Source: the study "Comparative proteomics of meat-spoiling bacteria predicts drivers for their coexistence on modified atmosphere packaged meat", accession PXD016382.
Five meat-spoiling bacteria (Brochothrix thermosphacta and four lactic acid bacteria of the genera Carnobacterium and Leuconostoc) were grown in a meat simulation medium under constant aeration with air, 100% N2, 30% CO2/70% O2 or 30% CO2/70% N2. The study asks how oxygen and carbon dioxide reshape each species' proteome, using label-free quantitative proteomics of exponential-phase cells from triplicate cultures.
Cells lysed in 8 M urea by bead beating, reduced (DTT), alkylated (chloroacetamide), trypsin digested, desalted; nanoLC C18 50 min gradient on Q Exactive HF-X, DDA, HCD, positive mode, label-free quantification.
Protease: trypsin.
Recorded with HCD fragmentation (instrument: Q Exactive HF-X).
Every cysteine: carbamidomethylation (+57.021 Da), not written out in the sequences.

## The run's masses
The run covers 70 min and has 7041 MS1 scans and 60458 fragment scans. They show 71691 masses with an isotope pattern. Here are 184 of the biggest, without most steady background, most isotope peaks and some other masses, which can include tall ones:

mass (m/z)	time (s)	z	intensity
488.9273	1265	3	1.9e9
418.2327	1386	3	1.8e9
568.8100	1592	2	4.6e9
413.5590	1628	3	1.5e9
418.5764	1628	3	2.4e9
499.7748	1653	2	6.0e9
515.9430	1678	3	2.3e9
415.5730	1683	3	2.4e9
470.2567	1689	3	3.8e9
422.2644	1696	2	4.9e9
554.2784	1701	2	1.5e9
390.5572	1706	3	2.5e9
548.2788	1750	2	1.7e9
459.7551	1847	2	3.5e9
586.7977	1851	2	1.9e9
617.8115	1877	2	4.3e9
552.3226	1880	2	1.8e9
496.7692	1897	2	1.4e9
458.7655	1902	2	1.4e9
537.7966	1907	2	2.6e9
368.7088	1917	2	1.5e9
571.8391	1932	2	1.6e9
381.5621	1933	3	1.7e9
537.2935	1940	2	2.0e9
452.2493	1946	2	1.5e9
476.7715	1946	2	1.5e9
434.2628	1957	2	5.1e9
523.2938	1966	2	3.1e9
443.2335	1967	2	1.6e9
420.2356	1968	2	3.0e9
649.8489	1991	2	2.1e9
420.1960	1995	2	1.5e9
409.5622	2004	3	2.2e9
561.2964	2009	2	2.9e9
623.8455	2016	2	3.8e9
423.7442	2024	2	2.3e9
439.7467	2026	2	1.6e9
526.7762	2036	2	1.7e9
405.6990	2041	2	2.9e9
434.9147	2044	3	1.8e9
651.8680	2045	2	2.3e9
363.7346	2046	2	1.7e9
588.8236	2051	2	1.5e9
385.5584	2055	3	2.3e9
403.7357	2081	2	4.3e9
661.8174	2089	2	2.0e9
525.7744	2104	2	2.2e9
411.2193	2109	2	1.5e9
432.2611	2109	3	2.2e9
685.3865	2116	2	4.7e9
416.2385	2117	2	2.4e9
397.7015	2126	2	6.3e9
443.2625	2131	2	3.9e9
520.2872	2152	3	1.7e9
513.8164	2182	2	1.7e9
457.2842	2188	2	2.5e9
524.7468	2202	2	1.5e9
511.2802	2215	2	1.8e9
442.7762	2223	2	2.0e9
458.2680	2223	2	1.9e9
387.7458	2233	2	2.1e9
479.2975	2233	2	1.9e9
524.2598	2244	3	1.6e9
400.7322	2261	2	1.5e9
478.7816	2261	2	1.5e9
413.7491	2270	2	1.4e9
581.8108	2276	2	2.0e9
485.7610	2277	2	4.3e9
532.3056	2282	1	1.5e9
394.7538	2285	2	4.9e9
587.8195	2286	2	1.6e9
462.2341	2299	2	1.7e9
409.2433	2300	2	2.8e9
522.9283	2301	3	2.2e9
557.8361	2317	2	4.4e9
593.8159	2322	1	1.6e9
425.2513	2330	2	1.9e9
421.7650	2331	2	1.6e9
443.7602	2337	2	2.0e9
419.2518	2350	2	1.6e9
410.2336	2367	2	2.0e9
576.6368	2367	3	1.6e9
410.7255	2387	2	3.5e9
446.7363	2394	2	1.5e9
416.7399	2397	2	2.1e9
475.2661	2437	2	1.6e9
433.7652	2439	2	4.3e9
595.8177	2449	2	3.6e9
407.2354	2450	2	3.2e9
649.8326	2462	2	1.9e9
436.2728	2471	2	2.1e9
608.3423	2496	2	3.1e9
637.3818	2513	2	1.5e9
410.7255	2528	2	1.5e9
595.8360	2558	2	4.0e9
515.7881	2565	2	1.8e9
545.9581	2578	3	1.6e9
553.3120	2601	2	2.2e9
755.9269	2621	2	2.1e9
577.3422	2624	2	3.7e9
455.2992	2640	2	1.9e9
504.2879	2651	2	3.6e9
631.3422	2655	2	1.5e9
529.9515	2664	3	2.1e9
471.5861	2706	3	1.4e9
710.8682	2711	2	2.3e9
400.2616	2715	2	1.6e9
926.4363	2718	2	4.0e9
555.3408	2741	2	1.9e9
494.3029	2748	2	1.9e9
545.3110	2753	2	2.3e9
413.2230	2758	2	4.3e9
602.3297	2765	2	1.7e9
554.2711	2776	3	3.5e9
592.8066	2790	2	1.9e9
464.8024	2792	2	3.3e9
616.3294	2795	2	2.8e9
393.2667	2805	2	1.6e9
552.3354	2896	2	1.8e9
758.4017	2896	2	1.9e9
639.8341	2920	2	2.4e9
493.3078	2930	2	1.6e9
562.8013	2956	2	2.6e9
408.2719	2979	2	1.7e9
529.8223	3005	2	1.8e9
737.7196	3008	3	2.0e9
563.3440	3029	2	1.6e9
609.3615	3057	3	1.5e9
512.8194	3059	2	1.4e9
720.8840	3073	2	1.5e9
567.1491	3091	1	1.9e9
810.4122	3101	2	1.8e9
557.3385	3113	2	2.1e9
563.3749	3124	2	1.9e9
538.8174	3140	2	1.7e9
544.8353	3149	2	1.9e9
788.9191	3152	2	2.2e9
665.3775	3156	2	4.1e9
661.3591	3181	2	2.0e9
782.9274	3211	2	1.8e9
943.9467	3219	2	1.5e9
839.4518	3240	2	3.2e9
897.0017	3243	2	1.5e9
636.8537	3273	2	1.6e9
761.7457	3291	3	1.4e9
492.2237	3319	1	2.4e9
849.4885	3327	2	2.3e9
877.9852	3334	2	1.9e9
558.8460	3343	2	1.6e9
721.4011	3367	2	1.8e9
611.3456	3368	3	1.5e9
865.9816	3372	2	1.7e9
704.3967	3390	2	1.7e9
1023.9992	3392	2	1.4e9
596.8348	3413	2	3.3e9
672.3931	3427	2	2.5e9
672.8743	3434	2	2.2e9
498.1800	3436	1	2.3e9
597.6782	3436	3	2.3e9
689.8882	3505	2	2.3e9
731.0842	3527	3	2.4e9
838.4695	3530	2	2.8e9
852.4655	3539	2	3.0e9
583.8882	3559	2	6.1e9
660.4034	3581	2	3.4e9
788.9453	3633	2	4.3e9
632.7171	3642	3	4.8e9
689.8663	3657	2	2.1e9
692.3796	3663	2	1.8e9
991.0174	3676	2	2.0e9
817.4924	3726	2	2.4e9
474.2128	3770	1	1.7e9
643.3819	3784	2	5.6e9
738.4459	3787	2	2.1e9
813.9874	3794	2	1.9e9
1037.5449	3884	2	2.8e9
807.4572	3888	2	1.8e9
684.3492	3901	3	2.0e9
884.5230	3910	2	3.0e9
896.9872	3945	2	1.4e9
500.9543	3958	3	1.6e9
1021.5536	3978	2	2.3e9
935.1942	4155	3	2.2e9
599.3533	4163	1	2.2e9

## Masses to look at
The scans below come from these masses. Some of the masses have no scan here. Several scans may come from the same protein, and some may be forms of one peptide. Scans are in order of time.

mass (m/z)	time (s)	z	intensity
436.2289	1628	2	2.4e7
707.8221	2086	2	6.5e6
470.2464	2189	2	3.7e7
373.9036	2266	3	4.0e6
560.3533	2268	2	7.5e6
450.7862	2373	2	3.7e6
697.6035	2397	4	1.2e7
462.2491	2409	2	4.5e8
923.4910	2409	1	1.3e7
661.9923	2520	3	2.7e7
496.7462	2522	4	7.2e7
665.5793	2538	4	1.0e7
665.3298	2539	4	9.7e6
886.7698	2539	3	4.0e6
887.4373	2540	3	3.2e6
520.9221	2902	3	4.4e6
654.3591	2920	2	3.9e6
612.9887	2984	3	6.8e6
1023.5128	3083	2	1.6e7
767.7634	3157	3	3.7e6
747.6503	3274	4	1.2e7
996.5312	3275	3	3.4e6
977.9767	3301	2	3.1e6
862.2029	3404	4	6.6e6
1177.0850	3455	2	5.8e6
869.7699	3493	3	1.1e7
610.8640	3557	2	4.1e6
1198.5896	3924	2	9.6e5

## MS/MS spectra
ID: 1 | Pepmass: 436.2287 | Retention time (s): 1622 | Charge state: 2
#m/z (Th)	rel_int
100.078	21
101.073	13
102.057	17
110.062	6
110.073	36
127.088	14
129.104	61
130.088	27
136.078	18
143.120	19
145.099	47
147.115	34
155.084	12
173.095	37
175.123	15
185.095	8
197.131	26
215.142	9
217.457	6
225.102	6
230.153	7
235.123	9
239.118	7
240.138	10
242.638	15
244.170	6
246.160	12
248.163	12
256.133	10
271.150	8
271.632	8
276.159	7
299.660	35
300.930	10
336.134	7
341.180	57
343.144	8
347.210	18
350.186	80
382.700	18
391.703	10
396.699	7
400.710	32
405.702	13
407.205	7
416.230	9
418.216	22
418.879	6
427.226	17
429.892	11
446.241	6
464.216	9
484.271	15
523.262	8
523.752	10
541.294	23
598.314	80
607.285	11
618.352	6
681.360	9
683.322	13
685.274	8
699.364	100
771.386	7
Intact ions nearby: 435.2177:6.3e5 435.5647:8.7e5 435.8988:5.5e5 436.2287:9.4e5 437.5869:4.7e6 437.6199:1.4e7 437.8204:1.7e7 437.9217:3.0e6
Labelled peaks: no ion series assigned
Top hit: no confident match

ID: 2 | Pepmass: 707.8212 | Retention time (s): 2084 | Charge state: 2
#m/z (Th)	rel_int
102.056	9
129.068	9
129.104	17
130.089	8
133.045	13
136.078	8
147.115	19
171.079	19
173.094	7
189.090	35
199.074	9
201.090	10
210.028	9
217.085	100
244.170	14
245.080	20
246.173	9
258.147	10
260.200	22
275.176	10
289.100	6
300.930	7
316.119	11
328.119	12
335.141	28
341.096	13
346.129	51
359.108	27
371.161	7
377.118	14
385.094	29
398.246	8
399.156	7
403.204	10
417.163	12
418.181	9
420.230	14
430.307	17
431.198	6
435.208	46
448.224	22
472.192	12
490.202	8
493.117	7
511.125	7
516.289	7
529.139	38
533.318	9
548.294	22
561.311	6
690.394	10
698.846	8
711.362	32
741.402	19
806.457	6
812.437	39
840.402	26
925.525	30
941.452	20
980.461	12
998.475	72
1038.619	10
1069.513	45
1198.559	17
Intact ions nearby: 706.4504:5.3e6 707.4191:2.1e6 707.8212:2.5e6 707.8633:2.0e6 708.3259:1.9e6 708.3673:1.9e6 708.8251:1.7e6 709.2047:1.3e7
Labelled peaks: 102.056 -> Imm-E, 129.068 -> int AG, 129.104 -> y1-18, 130.089 -> y1-17, 133.045 -> Imm-C(cam), 136.078 -> Imm-Y, 147.115 -> y1, 173.094 -> int EA-28, 189.090 -> a2, 199.074 -> b2-18, 201.090 -> int EA, 217.085 -> b2, 245.080 -> int DE, 258.147 -> y2-17, 275.176 -> y2, 289.100 -> int CQ, 316.119 -> int DEA, 328.119 -> b3-18, 346.129 -> b3, 399.156 -> b4-18, 417.163 -> b4, 418.181 -> y3-17, 435.208 -> y3, 548.294 -> y4, 711.362 -> y5, 840.402 -> y6, 941.452 -> y7, 980.461 -> y8-18, 998.475 -> y8, 1069.513 -> y9, 1198.559 -> y10
Top hit: TDEAGTEYLCQK
Confidence: 0.99
From: Glycerol uptake operon antiterminator regulatory protein (glpP, A0A2X0QNC3)
Looks chimeric with: ESCLLATEQHVK [z=2] - 377.118 -> b3, 490.202 -> b4, 741.402 -> y6, 812.437 -> y7, 925.525 -> y8

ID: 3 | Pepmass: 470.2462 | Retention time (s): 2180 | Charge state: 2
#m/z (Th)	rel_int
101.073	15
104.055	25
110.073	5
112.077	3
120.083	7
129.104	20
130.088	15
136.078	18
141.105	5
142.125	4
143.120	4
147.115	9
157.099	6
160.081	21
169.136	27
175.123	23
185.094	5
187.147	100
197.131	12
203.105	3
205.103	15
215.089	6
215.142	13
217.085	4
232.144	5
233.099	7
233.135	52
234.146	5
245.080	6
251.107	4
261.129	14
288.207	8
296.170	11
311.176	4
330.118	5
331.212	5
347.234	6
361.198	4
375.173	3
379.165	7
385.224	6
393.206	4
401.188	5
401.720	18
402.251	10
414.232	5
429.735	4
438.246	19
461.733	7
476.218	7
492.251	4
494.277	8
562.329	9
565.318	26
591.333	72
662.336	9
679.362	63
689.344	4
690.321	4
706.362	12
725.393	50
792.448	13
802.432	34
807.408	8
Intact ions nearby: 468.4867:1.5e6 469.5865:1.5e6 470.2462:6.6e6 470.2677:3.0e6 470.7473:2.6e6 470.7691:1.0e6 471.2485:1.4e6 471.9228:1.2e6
Labelled peaks: 104.055 -> Imm-M, 136.078 -> Imm-Y, 175.123 -> y1, 197.131 -> b2-64, 233.135 -> a2, 261.129 -> b2, 288.207 -> y2, 311.176 -> b3-64, 375.173 -> b3, 385.224 -> y3-17, 402.251 -> y3, 438.246 -> precursor-64(2+), 461.733 -> precursor-17(2+), 565.318 -> y4, 662.336 -> y5-17, 679.362 -> y5, 792.448 -> y6
Top hit: M[Oxidation]LNYNIR
Confidence: 0.99
From: Ribosome hibernation promoting factor (raiA, A0A1D2KJE2)

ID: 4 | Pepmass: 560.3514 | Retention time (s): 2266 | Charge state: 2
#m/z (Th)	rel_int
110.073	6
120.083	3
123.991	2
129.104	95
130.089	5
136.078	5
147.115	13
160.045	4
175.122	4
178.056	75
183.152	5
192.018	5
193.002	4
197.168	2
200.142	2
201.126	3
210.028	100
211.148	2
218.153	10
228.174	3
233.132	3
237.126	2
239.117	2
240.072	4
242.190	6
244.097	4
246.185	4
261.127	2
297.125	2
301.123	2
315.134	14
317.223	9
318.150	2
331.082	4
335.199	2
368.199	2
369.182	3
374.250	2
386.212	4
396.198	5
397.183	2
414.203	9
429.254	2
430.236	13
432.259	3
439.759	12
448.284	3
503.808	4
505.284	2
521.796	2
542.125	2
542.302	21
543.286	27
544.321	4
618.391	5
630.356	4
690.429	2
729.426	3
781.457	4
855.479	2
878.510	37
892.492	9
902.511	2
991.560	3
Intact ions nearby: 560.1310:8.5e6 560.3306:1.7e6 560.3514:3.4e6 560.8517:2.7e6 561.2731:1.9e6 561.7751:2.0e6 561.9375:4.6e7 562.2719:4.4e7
Labelled peaks: 129.104 -> y1-18, 130.089 -> y1-17, 136.078 -> Imm-Y, 147.115 -> y1, 242.190 -> b2, 335.199 -> y3, 439.759 -> y8(2+), 448.284 -> y4, 503.808 -> y9(2+), 542.302 -> b5-17, 618.391 -> y6, 781.457 -> y7, 878.510 -> y8
Top hit: IKPYGIISTK
Confidence: 0.99
From: Glycerol uptake operon antiterminator regulatory protein (glpP, A0A2X0QNC3)

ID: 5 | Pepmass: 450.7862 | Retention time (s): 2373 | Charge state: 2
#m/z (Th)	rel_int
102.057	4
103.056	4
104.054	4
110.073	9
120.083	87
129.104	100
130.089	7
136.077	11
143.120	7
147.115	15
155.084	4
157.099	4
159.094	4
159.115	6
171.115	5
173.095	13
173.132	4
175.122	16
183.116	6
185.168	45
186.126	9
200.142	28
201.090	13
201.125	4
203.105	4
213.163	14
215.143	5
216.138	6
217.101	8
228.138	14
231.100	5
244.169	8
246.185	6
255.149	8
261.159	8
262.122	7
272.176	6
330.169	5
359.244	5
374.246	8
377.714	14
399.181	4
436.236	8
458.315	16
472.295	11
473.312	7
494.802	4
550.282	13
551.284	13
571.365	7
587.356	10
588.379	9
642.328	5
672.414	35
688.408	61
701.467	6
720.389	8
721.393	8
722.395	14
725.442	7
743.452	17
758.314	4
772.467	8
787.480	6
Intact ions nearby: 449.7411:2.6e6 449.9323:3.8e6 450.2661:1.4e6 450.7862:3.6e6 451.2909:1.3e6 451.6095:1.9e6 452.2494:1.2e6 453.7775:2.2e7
Labelled peaks: 102.057 -> Imm-E, 175.122 -> y1, 185.168 -> a2, 213.163 -> b2, 330.169 -> int VTE, 359.244 -> y3, 458.315 -> y4, 587.356 -> y5, 688.408 -> y6, 787.480 -> y7
Top hit: LVTEVIAR
Confidence: 0.90
From: Purine nucleoside phosphorylase (pupG, A0A1D2L396)

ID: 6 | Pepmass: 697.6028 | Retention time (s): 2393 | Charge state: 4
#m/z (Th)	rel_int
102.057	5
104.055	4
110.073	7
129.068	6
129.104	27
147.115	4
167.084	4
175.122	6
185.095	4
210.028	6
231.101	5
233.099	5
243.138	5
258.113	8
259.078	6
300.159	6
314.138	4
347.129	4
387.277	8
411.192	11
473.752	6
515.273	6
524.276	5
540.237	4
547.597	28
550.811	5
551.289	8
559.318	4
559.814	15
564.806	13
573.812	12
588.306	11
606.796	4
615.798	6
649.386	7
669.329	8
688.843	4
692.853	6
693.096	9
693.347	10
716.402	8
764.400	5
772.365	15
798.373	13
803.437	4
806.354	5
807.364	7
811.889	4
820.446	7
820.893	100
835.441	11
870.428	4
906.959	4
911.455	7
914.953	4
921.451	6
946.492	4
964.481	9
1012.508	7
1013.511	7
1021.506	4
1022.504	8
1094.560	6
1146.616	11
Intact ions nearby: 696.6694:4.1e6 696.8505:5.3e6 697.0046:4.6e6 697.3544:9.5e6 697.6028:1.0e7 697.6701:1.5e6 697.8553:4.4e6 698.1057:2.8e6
Labelled peaks: 102.057 -> Imm-E, 110.073 -> Imm-H, 175.122 -> y1, 231.101 -> int TE, 314.138 -> int PTD, 387.277 -> y3, 411.192 -> int PPTD, 473.752 -> b9(2+), 515.273 -> b10-18(2+), 524.276 -> b10(2+), 540.237 -> int PPTDE, 547.597 -> y14(3+), 564.806 -> b11-18(2+), 573.812 -> b11(2+), 588.306 -> b6, 606.796 -> y10-18(2+), 615.798 -> y10(2+), 692.853 -> precursor-18(4+), 693.096 -> precursor-17(4+), 693.347 -> precursor-17(4+) isotope, 716.402 -> b7, 764.400 -> y6, 772.365 -> y13(2+), 811.889 -> y14-18(2+), 820.893 -> y14(2+), 835.441 -> y7, 870.428 -> y15(2+), 946.492 -> b9, 964.481 -> y8, 1146.616 -> b11
Top hit: KGSESVKTETVPPTDEHEADFDIVR with an M+1 precursor
Confidence: 0.99
From: Ribosome hibernation promoting factor (raiA, A0A1D2KJE2)

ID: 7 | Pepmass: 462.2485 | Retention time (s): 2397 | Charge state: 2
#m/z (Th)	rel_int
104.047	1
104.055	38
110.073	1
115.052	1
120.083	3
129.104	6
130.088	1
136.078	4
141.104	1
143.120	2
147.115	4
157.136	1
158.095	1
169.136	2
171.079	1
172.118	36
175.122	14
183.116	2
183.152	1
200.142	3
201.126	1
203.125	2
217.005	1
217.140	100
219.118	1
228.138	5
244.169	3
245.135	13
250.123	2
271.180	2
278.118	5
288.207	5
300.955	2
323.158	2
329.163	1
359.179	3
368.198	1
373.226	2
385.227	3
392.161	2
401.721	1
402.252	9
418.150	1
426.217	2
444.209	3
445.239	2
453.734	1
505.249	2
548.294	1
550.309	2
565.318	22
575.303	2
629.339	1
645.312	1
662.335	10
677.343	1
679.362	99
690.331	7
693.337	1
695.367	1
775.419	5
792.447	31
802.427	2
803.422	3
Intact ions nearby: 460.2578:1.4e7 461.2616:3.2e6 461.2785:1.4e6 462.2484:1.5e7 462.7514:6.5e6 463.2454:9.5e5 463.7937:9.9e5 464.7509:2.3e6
Compared with scan 3, the neutral mass is about 16.00 Da lighter. Recurring here: scan 3's y1, y2, y3, y4, y5 and y6. Shifted by that mass: scan 3's b2 to 245.135, b3 to 359.179.
Labelled peaks: 104.055 -> Imm-M, 136.078 -> Imm-Y, 158.095 -> y1-17, 175.122 -> y1, 200.142 -> int LN-28, 217.140 -> a2, 228.138 -> int LN, 245.135 -> b2, 250.123 -> int NY-28, 271.180 -> y2-17, 278.118 -> int NY, 288.207 -> y2, 359.179 -> b3, 385.227 -> y3-17, 392.161 -> int NYN, 402.252 -> y3, 453.734 -> precursor-17(2+), 505.249 -> int LNYN, 548.294 -> y4-17, 565.318 -> y4, 662.335 -> y5-17, 679.362 -> y5, 775.419 -> y6-17, 792.447 -> y6
Top hit: MLNYNIR
Confidence: 0.99
From: Ribosome hibernation promoting factor (raiA, A0A1D2KJE2)

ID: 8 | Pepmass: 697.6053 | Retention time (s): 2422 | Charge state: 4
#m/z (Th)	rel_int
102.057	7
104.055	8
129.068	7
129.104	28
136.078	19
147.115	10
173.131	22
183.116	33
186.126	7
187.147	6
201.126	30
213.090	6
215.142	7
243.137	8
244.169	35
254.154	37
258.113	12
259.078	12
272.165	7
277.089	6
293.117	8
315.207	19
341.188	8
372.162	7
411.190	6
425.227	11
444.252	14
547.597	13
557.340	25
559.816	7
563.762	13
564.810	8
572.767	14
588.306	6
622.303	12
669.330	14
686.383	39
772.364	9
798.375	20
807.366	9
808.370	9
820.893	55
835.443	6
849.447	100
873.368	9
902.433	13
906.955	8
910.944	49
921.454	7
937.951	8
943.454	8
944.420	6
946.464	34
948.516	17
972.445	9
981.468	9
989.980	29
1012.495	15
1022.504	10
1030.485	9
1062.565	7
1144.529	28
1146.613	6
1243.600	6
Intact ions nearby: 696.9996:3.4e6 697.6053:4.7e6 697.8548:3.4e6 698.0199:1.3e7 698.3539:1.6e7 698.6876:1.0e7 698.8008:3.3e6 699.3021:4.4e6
Labelled peaks: 102.057 -> Imm-E, 186.126 -> b2, 547.597 -> y14(3+), 564.810 -> b11-18(2+), 588.306 -> b6, 772.364 -> y13(2+), 820.893 -> y14(2+), 835.443 -> y7, 1146.613 -> b11
Top hit: KGSESVKTETVPPTDEHEADFDIVR with an M+1 precursor
Confidence: 0.60
From: Ribosome hibernation promoting factor (raiA, A0A1D2KJE2), if the peptide is right

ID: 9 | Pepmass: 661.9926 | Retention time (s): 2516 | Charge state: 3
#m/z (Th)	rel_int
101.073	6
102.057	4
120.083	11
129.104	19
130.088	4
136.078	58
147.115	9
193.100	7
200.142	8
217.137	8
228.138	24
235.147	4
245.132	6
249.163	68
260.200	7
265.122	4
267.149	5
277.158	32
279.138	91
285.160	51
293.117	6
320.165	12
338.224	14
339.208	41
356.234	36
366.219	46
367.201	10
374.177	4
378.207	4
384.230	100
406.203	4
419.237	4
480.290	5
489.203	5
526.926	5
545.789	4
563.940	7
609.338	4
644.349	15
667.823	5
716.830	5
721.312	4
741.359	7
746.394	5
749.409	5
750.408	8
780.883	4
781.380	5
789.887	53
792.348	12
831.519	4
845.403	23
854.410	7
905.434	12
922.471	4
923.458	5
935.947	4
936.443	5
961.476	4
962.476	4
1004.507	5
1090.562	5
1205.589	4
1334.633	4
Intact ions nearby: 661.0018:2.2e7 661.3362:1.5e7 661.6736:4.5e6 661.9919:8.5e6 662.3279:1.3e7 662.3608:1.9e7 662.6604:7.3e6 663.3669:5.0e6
Labelled peaks: 102.057 -> Imm-E, 120.083 -> Imm-F, 129.104 -> y1-18, 130.088 -> y1-17, 136.078 -> Imm-Y, 147.115 -> y1, 249.163 -> a2, 260.200 -> y2, 277.158 -> b2, 374.177 -> int EPF, 378.207 -> a3, 406.203 -> b3, 480.290 -> y4, 489.203 -> int PFED, 526.926 -> y13(3+), 545.789 -> y9(2+), 609.338 -> y5, 667.823 -> y11(2+), 741.359 -> y12(2+), 746.394 -> y6, 780.883 -> y13-18(2+), 781.380 -> y13-17(2+), 789.887 -> y13(2+), 845.403 -> y14-18(2+), 854.410 -> y14(2+), 935.947 -> y15(2+), 936.443 -> y15(2+) isotope, 1090.562 -> y9, 1205.589 -> y10, 1334.633 -> y11
Top hit: LYEPFEDSKEHEGYLK
Confidence: 0.99
From: Ribosome maturation factor RimP (rimP, A0A1D2L8M6)

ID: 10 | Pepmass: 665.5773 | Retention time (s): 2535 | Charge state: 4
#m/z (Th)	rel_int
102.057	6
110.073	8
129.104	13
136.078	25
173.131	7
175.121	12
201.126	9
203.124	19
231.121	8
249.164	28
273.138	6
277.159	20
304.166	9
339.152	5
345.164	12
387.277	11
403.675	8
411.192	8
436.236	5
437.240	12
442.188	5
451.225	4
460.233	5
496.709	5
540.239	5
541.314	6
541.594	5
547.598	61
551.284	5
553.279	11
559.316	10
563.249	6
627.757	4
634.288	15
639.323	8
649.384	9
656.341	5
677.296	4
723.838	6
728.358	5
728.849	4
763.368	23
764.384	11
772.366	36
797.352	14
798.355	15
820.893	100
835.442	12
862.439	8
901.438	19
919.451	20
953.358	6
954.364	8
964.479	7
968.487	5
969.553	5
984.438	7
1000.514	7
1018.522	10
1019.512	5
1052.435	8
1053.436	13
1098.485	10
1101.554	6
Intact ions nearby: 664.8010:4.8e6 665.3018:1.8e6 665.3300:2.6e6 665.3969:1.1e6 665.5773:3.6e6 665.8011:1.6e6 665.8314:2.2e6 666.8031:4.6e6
Labelled peaks: 102.057 -> Imm-E, 110.073 -> Imm-H, 173.131 -> int TV-28, 175.121 -> y1, 201.126 -> int TV, 387.277 -> y3, 411.192 -> int PPTD, 451.225 -> b9-18(2+), 460.233 -> b9(2+), 540.239 -> int PPTDE, 547.598 -> y14(3+), 677.296 -> int PPTDEH, 723.838 -> y12(2+), 772.366 -> y13(2+), 820.893 -> y14(2+), 835.442 -> y7, 901.438 -> b9-18, 919.451 -> b9, 964.479 -> y8, 1000.514 -> b10-18, 1018.522 -> b10, 1101.554 -> y9
Top hit: GSESVKTETVPPTDEHEADFDIVR with an M+1 precursor
Confidence: 0.90
From: Ribosome hibernation promoting factor (raiA, A0A1D2KJE2)

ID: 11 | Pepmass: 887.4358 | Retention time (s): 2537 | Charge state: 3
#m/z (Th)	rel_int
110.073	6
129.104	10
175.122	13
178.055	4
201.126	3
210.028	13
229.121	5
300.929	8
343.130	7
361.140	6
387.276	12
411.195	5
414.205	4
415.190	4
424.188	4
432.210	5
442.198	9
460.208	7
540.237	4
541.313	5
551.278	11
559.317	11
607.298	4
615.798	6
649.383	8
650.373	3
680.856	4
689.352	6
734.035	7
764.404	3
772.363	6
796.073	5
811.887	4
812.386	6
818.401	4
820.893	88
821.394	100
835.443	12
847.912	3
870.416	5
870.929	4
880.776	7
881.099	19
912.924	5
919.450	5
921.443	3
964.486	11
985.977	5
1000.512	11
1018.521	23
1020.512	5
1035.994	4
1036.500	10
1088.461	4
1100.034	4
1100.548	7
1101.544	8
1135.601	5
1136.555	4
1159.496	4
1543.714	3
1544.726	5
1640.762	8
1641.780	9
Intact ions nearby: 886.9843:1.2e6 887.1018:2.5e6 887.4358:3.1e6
Labelled peaks: 110.073 -> Imm-H, 175.122 -> y1, 201.126 -> int TV, 229.121 -> int DI, 343.130 -> b4-18, 361.140 -> b4, 387.276 -> y3, 411.195 -> int PPTD, 442.198 -> b5-18, 460.208 -> b5, 540.237 -> int PPTDE, 551.278 -> y9(2+), 615.798 -> y10(2+), 649.383 -> y5, 689.352 -> b7, 764.404 -> y6, 772.363 -> y13(2+), 811.887 -> y14-18(2+), 812.386 -> y14-17(2+), 818.401 -> b8, 820.893 -> y14(2+), 821.394 -> y14(2+) isotope, 835.443 -> y7, 847.912 -> b16(2+), 870.416 -> y15(2+), 880.776 -> precursor-18(3+), 881.099 -> precursor-17(3+), 919.450 -> b9, 964.486 -> y8, 1000.512 -> b10-18, 1018.521 -> b10, 1035.994 -> y18(2+), 1036.500 -> y18(2+) isotope, 1100.034 -> y19(2+), 1101.544 -> y9, 1543.714 -> y13, 1544.726 -> y13 isotope, 1640.762 -> y14
Top hit: GSESVKTETVPPTDEHEADFDIVR with an M+2 precursor
Confidence: 0.99
From: Ribosome hibernation promoting factor (raiA, A0A1D2KJE2)

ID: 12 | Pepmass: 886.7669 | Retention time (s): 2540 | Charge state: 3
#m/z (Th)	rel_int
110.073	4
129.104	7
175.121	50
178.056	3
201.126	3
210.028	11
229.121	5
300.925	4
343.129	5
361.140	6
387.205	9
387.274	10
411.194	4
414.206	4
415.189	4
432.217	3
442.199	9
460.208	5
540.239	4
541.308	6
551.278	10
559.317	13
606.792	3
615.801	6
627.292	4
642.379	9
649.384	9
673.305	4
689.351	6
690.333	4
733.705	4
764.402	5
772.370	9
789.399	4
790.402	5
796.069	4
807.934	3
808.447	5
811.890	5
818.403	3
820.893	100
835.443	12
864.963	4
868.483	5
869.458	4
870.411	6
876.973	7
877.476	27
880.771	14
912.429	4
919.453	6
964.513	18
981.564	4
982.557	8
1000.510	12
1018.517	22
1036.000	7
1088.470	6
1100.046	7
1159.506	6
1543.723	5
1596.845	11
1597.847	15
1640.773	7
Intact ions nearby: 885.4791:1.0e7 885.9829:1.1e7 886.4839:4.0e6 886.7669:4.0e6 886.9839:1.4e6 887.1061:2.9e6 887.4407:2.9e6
Labelled peaks: 110.073 -> Imm-H, 175.121 -> y1, 201.126 -> int TV, 229.121 -> int DI, 343.129 -> b4-18, 361.140 -> b4, 387.274 -> y3, 411.194 -> int PPTD, 432.217 -> a5, 442.199 -> b5-18, 460.208 -> b5, 540.239 -> int PPTDE, 551.278 -> y9(2+), 606.792 -> y10-18(2+), 615.801 -> y10(2+), 673.305 -> y11(2+), 689.351 -> b7, 764.402 -> y6, 772.370 -> y13(2+), 790.402 -> a8, 811.890 -> y14-18(2+), 818.403 -> b8, 820.893 -> y14(2+), 835.443 -> y7, 880.771 -> precursor-18(3+), 912.429 -> b17(2+), 919.453 -> b9, 1000.510 -> b10-18, 1018.517 -> b10, 1036.000 -> y18(2+), 1100.046 -> y19(2+), 1543.723 -> y13, 1640.773 -> y14
Top hit: GSESVKTETVPPTDEHEADFDIVR
Confidence: 0.99
From: Ribosome hibernation promoting factor (raiA, A0A1D2KJE2)
Looks chimeric with: VGGANYQVPIEVRPDR [z=2] - 387.205 -> y3, 642.379 -> y5, 690.333 -> b7, 789.399 -> b8, 981.564 -> y8

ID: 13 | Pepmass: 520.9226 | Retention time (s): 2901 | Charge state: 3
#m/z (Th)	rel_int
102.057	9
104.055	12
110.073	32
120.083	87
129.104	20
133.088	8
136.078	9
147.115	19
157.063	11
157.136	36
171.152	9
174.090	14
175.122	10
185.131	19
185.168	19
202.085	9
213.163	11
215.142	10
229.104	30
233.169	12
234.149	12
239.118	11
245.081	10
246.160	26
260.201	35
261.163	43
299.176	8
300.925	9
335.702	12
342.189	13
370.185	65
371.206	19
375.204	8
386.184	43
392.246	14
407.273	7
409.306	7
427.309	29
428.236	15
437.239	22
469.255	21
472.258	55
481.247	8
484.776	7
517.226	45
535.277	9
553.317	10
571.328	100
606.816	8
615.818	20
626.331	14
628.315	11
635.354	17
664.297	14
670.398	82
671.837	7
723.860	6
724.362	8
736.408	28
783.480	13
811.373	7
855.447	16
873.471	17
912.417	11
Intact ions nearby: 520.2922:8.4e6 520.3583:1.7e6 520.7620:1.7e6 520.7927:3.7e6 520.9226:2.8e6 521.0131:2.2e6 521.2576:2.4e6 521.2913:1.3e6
Labelled peaks: 102.057 -> Imm-E, 110.073 -> Imm-H, 120.083 -> Imm-F, 174.090 -> a2, 175.122 -> y1, 202.085 -> b2, 246.160 -> y2, 375.204 -> y3, 428.236 -> y7-18(2+), 437.239 -> y7(2+), 481.247 -> int EIHT, 484.776 -> y8-18(2+), 606.816 -> y10-18(2+), 615.818 -> y10(2+), 635.354 -> y5, 723.860 -> y12(2+), 724.362 -> y12(2+) isotope, 736.408 -> y6, 873.471 -> y7
Top hit: NSEDEIHTLFEAR
Confidence: 0.99
From: Shikimate kinase (aroK, A0A1D2KQ33)

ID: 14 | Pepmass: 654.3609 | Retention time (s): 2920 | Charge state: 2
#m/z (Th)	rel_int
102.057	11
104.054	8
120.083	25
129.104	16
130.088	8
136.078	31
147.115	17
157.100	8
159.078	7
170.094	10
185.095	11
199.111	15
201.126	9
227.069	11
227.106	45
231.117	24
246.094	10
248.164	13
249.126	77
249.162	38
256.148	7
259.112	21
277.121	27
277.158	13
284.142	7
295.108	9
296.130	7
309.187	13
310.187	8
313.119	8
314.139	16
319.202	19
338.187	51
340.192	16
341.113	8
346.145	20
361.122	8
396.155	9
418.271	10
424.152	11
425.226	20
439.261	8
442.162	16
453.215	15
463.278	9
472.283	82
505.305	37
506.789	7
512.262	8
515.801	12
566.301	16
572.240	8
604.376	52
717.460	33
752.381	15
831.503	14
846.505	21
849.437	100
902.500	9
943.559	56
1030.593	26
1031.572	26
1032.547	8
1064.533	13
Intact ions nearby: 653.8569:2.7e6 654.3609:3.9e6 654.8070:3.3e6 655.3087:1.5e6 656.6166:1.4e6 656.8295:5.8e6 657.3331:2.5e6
Labelled peaks: 102.057 -> a1, 120.083 -> Imm-F, 129.104 -> y1-18, 130.088 -> y1-17, 147.115 -> y1, 157.100 -> int SP-28, 185.095 -> int SP, 199.111 -> int PE-28, 227.106 -> int PE, 248.164 -> y2, 249.126 -> a2, 259.112 -> b2-18, 277.121 -> b2, 296.130 -> int SPE-18, 314.139 -> int SPE, 319.202 -> y3, 340.192 -> int PEI, 346.145 -> b3-18, 418.271 -> y4, 439.261 -> int PEIV, 463.278 -> y9-18(2+), 472.283 -> y9(2+), 505.305 -> y5, 515.801 -> y10(2+), 572.240 -> b5-18, 604.376 -> y6, 717.460 -> y7, 846.505 -> y8, 943.559 -> y9, 1030.593 -> y10
Top hit: EFSPEIVSVATK with an M+1 precursor
Confidence: 0.90
From: 1-deoxy-D-xylulose 5-phosphate reductoisomerase (dxr, A0A1D2L3K1)

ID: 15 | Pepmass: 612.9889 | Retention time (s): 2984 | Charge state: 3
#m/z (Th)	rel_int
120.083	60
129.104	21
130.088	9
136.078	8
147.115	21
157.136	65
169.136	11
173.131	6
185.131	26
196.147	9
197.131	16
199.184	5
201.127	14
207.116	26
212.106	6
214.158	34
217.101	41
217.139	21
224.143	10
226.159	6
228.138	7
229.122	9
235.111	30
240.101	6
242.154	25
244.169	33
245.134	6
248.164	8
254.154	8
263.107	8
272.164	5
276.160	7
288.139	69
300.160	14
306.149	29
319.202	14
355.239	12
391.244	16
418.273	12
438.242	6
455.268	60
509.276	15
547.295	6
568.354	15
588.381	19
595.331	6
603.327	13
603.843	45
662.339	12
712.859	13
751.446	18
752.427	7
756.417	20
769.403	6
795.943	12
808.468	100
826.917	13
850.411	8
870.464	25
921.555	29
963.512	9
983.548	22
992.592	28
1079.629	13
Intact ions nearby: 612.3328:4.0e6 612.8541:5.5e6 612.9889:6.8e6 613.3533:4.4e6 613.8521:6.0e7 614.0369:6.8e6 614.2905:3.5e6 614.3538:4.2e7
Labelled peaks: 120.083 -> Imm-F, 129.104 -> y1-18, 130.088 -> y1-17, 147.115 -> y1, 157.136 -> a2, 185.131 -> b2, 272.164 -> a3, 276.160 -> y2, 300.160 -> b3, 662.339 -> y11(2+), 712.859 -> y12(2+), 769.403 -> y13(2+), 826.917 -> y14(2+)
Top hit: ALDLTFNDSDKLVEEK
Confidence: 0.90
From: Shikimate kinase (aroK, A0A1D2KQ33)
Looks chimeric with: FSAIGYGIVATK [z=2] - 235.111 -> b2, 248.164 -> y2, 306.149 -> b3, 319.202 -> y3, 418.273 -> y4, 588.381 -> y6, 751.446 -> y7, 808.468 -> y8, 921.555 -> y9, 992.592 -> y10, 1079.629 -> y11

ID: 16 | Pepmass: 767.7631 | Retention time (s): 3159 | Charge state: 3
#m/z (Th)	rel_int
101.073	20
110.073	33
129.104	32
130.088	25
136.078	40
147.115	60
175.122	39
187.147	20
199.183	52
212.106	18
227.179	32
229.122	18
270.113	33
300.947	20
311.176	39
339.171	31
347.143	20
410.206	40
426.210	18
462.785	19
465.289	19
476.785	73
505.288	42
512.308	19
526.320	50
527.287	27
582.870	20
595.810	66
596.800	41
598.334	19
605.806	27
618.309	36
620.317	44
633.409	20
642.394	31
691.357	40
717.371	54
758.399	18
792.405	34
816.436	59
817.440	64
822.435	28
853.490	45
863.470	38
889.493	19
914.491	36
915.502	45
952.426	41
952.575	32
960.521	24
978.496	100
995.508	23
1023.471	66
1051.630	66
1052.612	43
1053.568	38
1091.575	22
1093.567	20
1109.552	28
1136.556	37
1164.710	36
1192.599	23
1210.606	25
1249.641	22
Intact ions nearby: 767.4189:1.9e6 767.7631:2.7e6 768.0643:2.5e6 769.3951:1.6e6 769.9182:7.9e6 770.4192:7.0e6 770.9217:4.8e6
Labelled peaks: 129.104 -> y1-18, 130.088 -> y1-17, 147.115 -> y1, 311.176 -> int PNV, 476.785 -> b9(2+), 505.288 -> y5, 526.320 -> b10(2+), 582.870 -> b11(2+), 620.317 -> y6, 642.394 -> b6, 691.357 -> y7, 792.405 -> y8, 853.490 -> b8, 889.493 -> b17-18(2+), 952.426 -> y9, 1023.471 -> y10, 1051.630 -> b10, 1136.556 -> y11, 1164.710 -> b11, 1249.641 -> y12
Top hit: KIETVAPNVVIIACTAN[Deamidated]GAMVK with an M+1 precursor
Confidence: 0.90
From: Putative hydrolase (BTBSAS_80102, A0A2X0SE46)

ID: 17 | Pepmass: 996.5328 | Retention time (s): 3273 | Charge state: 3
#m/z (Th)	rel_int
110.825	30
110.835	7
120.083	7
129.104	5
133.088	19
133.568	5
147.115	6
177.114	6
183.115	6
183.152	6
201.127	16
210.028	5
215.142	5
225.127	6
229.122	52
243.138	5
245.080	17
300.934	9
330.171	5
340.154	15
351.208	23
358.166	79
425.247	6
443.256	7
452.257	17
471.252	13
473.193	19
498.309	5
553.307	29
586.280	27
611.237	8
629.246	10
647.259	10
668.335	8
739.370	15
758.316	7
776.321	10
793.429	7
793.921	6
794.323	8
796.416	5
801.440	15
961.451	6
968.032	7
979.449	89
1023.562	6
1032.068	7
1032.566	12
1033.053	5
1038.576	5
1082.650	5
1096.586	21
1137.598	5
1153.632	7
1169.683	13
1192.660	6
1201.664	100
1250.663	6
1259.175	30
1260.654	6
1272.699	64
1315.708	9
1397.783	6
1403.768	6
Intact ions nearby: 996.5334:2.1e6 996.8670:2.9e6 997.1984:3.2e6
Labelled peaks: 120.083 -> Imm-F, 129.104 -> y1-18, 147.115 -> y1, 201.127 -> a2, 229.122 -> b2, 330.171 -> a3, 340.154 -> b3-18, 358.166 -> b3, 443.256 -> a4, 471.252 -> b4, 473.193 -> int DELD, 498.309 -> y9(2+), 586.280 -> b5, 796.416 -> b7, 968.032 -> y17(2+), 1023.562 -> y18-17(2+), 1032.068 -> y18(2+), 1032.566 -> y18(2+) isotope, 1082.650 -> y10, 1096.586 -> y19(2+), 1169.683 -> y11, 1192.660 -> y21-18(2+), 1201.664 -> y21(2+), 1250.663 -> y22-17(2+), 1259.175 -> y22(2+), 1315.708 -> y23(2+), 1397.783 -> y13
Top hit: LDELDPIEQNYFLEVSSPGAERPLKK
Confidence: 0.90
From: Ribosome maturation factor RimP (rimP, A0A1D2L8M6)

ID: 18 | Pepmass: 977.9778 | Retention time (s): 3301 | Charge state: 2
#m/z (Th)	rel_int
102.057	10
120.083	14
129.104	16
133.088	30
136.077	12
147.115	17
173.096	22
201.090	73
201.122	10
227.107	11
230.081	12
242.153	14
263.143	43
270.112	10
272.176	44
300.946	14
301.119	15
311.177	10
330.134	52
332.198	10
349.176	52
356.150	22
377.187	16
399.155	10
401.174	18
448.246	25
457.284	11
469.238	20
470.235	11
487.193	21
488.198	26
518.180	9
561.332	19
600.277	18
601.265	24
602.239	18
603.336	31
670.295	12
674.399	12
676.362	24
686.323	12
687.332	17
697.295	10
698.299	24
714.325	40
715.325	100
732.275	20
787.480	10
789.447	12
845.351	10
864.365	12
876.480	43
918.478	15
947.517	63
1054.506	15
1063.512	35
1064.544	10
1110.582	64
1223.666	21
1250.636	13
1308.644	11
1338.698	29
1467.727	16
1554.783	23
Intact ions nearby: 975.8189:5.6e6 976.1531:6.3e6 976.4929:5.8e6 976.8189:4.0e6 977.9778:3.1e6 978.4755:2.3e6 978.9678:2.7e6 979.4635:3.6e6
Labelled peaks: 102.057 -> Imm-E, 129.104 -> y1-18, 136.077 -> Imm-Y, 147.115 -> y1, 173.096 -> a2, 201.090 -> b2, 330.134 -> b3, 349.176 -> y3, 401.174 -> b4, 448.246 -> y4, 561.332 -> y5, 603.336 -> y11-18(2+), 676.362 -> y6, 732.275 -> b7, 789.447 -> y7, 876.480 -> y8, 947.517 -> y9, 1110.582 -> y10, 1223.666 -> y11, 1338.698 -> y12, 1554.783 -> y14
Top hit: AEEASEDLYASIDLVSDK
Confidence: 0.99
From: Ribosome hibernation promoting factor (raiA, A0A1D2KJE2)

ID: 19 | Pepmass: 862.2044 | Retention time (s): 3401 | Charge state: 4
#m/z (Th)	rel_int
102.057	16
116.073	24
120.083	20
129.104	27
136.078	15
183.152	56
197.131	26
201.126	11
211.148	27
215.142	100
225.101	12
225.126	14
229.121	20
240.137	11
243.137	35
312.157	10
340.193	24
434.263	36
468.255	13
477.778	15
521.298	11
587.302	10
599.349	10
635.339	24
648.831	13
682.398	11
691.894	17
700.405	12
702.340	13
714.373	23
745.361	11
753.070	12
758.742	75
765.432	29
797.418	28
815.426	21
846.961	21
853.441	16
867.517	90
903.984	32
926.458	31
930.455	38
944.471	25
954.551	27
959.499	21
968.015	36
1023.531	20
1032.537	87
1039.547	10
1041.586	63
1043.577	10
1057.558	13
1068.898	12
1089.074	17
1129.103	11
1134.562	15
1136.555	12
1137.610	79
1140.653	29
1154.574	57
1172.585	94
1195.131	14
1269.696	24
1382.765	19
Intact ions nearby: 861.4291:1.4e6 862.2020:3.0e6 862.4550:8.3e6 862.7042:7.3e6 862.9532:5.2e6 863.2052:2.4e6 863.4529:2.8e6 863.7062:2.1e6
Labelled peaks: 102.057 -> a1, 120.083 -> Imm-F, 129.104 -> y1-18, 136.078 -> Imm-Y, 183.152 -> int PI-28, 201.126 -> int IS, 211.148 -> int PI, 215.142 -> a2, 225.126 -> b2-18, 229.121 -> int LD, 243.137 -> b2, 312.157 -> b3-18, 340.193 -> int PIE, 434.263 -> y8(2+), 468.255 -> int PIEQ, 477.778 -> y9(2+), 521.298 -> y10(2+), 691.894 -> y13(2+), 700.405 -> b6, 745.361 -> int PIEQNY, 758.742 -> y20(3+), 765.432 -> y14(2+), 797.418 -> b7-18, 815.426 -> b7, 846.961 -> y15(2+), 867.517 -> y8, 903.984 -> y16(2+), 926.458 -> b8-18, 944.471 -> b8, 954.551 -> y9, 959.499 -> y17-17(2+), 968.015 -> y17(2+), 1023.531 -> y18-18(2+), 1032.537 -> y18(2+), 1039.547 -> y27(3+), 1041.586 -> y10, 1057.558 -> b9, 1089.074 -> y19(2+), 1129.103 -> y20-17(2+), 1137.610 -> y20(2+), 1140.653 -> y11, 1154.574 -> b10-18, 1172.585 -> b10, 1195.131 -> y21(2+), 1269.696 -> y12
Top hit: EISEKLDELDPIEQNYFLEVSSPGAERPLK
Confidence: 0.99
From: Ribosome maturation factor RimP (rimP, A0A1D2L8M6)

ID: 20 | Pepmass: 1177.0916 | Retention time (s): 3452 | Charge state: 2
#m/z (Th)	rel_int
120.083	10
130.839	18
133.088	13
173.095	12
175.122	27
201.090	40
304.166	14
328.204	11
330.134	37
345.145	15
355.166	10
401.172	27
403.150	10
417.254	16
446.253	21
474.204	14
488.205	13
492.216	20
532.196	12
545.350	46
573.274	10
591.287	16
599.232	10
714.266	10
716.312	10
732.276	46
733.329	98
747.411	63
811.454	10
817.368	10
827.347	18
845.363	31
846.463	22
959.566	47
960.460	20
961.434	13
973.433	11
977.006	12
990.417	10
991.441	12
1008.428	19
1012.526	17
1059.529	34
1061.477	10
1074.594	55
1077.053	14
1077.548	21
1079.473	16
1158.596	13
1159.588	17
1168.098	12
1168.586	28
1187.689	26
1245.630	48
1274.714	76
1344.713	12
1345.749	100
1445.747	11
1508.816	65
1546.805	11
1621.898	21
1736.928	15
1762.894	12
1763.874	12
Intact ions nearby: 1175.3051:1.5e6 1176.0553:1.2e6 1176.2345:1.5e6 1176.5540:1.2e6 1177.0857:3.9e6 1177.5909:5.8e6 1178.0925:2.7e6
Compared with scan 18, the neutral mass is about 398.23 Da heavier. The peaks in common include scan 18's b2, b3, b4 and b7. Moved by the same mass: scan 18's y1 to 545.350 (y4 here), y3 to 747.411 (y6 here), y5 to 959.566 (y8 here), y6 to 1074.594 (y9 here), y7 to 1187.689 (y10 here).
Labelled peaks: 173.095 -> a2, 175.122 -> y1, 201.090 -> b2, 304.166 -> y2, 330.134 -> b3, 401.172 -> b4, 403.150 -> int ASED, 417.254 -> y3, 488.205 -> b5, 545.350 -> y4, 714.266 -> b7-18, 732.276 -> b7, 747.411 -> y6, 811.454 -> y14(2+), 817.368 -> a8, 827.347 -> b8-18, 845.363 -> b8, 959.566 -> y8, 960.460 -> b18-17(2+), 977.006 -> y17(2+), 990.417 -> b9-18, 1008.428 -> b9, 1012.526 -> y18(2+), 1074.594 -> y9, 1077.053 -> y19(2+), 1077.548 -> y19(2+) isotope, 1079.473 -> b10, 1168.586 -> precursor-17(2+), 1187.689 -> y10, 1274.714 -> y11, 1345.749 -> y12, 1508.816 -> y13, 1621.898 -> y14, 1736.928 -> y15
Top hit: AEEASEDLYASIDLVSDKLER
Confidence: 0.99
From: Ribosome hibernation promoting factor (raiA, A0A1D2KJE2)
Looks chimeric with: SAADFVSETTVSVVNLPNDEMK [z=2] - 345.145 -> b4, 492.216 -> b5, 591.287 -> b6, 733.329 -> y6, 1059.529 -> y9, 1158.596 -> y10, 1245.630 -> y11, 1445.747 -> y13, 1546.805 -> y14

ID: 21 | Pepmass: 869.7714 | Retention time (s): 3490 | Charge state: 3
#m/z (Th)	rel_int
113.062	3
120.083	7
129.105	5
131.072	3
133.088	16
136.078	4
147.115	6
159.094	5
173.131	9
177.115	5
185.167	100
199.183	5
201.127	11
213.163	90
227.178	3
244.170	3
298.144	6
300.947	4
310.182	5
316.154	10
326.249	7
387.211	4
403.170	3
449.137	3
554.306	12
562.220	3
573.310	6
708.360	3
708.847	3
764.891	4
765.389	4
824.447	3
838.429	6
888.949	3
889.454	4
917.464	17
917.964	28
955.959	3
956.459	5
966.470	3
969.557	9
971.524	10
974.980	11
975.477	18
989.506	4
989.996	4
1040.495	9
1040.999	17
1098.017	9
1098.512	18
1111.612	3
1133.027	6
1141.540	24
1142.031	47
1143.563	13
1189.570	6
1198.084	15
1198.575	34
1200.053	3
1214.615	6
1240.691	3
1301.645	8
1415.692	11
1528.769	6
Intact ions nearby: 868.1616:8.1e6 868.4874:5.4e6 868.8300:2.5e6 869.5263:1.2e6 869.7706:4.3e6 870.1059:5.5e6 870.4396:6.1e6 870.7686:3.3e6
Labelled peaks: 120.083 -> Imm-F, 129.105 -> y1-18, 136.078 -> Imm-Y, 147.115 -> y1, 173.131 -> int IS-28, 185.167 -> a2, 201.127 -> int IS, 213.163 -> b2, 298.144 -> int ISD-18, 310.182 -> y2, 316.154 -> int ISD, 326.249 -> b3, 449.137 -> int SDMD, 554.306 -> y4, 764.891 -> y13(2+), 765.389 -> y13(2+) isotope, 824.447 -> y6, 838.429 -> y14(2+), 888.949 -> y15(2+), 889.454 -> y15(2+) isotope, 917.464 -> y16(2+), 917.964 -> y16(2+) isotope, 966.470 -> y17-17(2+), 971.524 -> y7, 974.980 -> y17(2+), 975.477 -> y17(2+) isotope, 1040.495 -> y18(2+), 1040.999 -> y18(2+) isotope, 1098.017 -> y19(2+), 1098.512 -> y19(2+) isotope, 1133.027 -> y20-17(2+), 1141.540 -> y20(2+), 1143.563 -> y9, 1189.570 -> y21-17(2+), 1198.084 -> y21(2+), 1198.575 -> y21(2+) isotope, 1214.615 -> y10, 1301.645 -> y11, 1415.692 -> y12, 1528.769 -> y13
Top hit: LVISDMDGTFLNSAGDFNRPFYK
Confidence: 0.99
From: Putative hydrolase (BTBSAS_80102, A0A2X0SE46)

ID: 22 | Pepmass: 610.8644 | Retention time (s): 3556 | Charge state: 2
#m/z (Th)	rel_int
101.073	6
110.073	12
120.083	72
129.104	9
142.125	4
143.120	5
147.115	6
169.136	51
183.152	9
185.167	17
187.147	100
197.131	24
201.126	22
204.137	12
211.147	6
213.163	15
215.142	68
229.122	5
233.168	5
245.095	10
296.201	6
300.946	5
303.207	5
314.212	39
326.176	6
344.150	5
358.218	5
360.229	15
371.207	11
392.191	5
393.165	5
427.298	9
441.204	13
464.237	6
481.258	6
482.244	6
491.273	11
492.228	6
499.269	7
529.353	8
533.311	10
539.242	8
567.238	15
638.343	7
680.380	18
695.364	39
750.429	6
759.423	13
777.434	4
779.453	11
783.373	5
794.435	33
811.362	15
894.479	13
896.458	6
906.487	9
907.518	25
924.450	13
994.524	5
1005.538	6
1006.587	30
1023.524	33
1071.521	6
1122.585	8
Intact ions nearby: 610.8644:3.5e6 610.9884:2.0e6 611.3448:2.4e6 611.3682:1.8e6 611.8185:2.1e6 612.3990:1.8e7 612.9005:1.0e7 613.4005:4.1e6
Labelled peaks: 120.083 -> Imm-F, 129.104 -> y1-18, 147.115 -> y1, 185.167 -> int IV-28, 187.147 -> a2, 197.131 -> b2-18, 204.137 -> y2, 213.163 -> int IV, 215.142 -> b2, 296.201 -> b3-18, 303.207 -> y3, 314.212 -> b3, 360.229 -> y4, 393.165 -> int GFMG, 427.298 -> b4, 491.273 -> y5, 638.343 -> y6, 695.364 -> y7, 794.435 -> y8, 907.518 -> y9, 1006.587 -> y10
Top hit: TIVLVGFMGVGK
Confidence: 0.99
From: Shikimate kinase (aroK, A0A1D2KQ33)

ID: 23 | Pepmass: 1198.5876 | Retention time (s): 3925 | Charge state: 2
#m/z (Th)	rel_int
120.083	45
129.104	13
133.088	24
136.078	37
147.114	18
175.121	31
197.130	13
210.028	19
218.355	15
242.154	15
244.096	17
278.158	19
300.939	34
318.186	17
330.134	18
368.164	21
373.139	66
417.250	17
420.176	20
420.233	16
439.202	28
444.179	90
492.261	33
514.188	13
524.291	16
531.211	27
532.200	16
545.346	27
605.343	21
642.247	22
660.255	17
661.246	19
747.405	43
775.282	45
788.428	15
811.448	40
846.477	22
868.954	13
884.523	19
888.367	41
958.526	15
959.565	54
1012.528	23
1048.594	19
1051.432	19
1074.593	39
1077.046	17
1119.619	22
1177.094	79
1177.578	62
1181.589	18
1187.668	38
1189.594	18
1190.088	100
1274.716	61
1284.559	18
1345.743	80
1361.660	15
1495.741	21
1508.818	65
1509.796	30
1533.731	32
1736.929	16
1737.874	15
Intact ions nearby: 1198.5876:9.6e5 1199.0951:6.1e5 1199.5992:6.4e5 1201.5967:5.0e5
Compared with scan 20, the neutral mass is about 42.99 Da heavier. The peaks in common include scan 20's y10, y11, y12, y13, y14(2+), y15, y18(2+) and y19(2+). Moved by the same mass: that scan's b7 to 775.282, b8 to 888.367, b9 to 1051.432.
Labelled peaks: 136.078 -> Imm-Y, 175.121 -> y1, 244.096 -> b2, 330.134 -> int EEA, 373.139 -> b3, 417.250 -> y3, 444.179 -> b4, 531.211 -> b5, 545.346 -> y4, 642.247 -> b6-18, 660.255 -> b6, 747.405 -> y6, 775.282 -> b7, 811.448 -> y14(2+), 846.477 -> y7, 888.367 -> b8, 959.565 -> y8, 1012.528 -> y18(2+), 1051.432 -> b9, 1074.593 -> y9, 1077.046 -> y19(2+), 1187.668 -> y10, 1189.594 -> precursor-18(2+), 1190.088 -> precursor-17(2+), 1274.716 -> y11, 1345.743 -> y12, 1508.818 -> y13, 1736.929 -> y15
Top hit: [Carbamyl]-AEEASEDLYASIDLVSDKLER
Confidence: 0.90
From: Ribosome hibernation promoting factor (raiA, A0A1D2KJE2)

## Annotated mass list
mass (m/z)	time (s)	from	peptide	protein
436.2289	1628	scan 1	not assigned	-
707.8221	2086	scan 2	TDEAGTEYLCQK	glpP
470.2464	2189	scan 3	M[Oxidation]LNYNIR	raiA
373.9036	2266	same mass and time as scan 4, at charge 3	IKPYGIISTK	glpP
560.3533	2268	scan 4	IKPYGIISTK	glpP
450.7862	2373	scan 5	LVTEVIAR	pupG
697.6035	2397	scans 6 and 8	KGSESVKTETVPPTDEHEADFDIVR with an M+1 precursor	raiA
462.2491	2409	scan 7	MLNYNIR	raiA
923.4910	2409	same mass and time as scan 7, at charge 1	MLNYNIR	raiA
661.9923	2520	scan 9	LYEPFEDSKEHEGYLK	rimP
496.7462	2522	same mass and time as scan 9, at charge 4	LYEPFEDSKEHEGYLK	rimP
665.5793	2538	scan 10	GSESVKTETVPPTDEHEADFDIVR with an M+1 precursor	raiA
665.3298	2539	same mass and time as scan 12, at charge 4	GSESVKTETVPPTDEHEADFDIVR	raiA
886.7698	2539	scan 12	GSESVKTETVPPTDEHEADFDIVR	raiA
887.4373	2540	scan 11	GSESVKTETVPPTDEHEADFDIVR with an M+2 precursor	raiA
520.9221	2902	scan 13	NSEDEIHTLFEAR	aroK
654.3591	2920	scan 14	EFSPEIVSVATK with an M+1 precursor	dxr
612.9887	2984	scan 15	ALDLTFNDSDKLVEEK	aroK
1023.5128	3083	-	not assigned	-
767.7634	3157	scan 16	KIETVAPNVVIIACTAN[Deamidated]GAMVK with an M+1 precursor	Putative hydrolase (A0A2X0SE46)
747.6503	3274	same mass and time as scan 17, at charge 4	LDELDPIEQNYFLEVSSPGAERPLKK	rimP
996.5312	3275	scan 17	LDELDPIEQNYFLEVSSPGAERPLKK	rimP
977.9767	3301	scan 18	AEEASEDLYASIDLVSDK	raiA
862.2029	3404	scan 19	EISEKLDELDPIEQNYFLEVSSPGAERPLK	rimP
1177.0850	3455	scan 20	AEEASEDLYASIDLVSDKLER	raiA
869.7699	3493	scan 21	LVISDMDGTFLNSAGDFNRPFYK	Putative hydrolase (A0A2X0SE46)
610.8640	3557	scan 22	TIVLVGFMGVGK	aroK
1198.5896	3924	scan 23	[Carbamyl]-AEEASEDLYASIDLVSDKLER	raiA

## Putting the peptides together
- Scans 2 and 4: 2 peptides of Glycerol uptake operon antiterminator regulatory protein (glpP, A0A2X0QNC3). These scans cover residues 64-85 of its 185 residues.
- Scans 3, 6, 7, 10, 11, 12, 18, 20 and 23: 5 peptides of Ribosome hibernation promoting factor (raiA, A0A1D2KJE2). These scans cover residues 1-7, 67-87 and 102-126 of its 179 residues. Scan 8 may belong here too.
- Scans 9, 17 and 19: 3 peptides of Ribosome maturation factor RimP (rimP, A0A1D2L8M6). These scans cover residues 58-88 and 104-119 of its 151 residues.
- Scans 13, 15 and 22: 3 peptides of Shikimate kinase (aroK, A0A1D2KQ33). These scans cover residues 7-18, 28-43 and 129-141 of its 169 residues.
- Scans 16 and 21: 2 peptides of Putative hydrolase (BTBSAS_80102, A0A2X0SE46). These scans cover residues 4-26 and 94-115 of its 269 residues.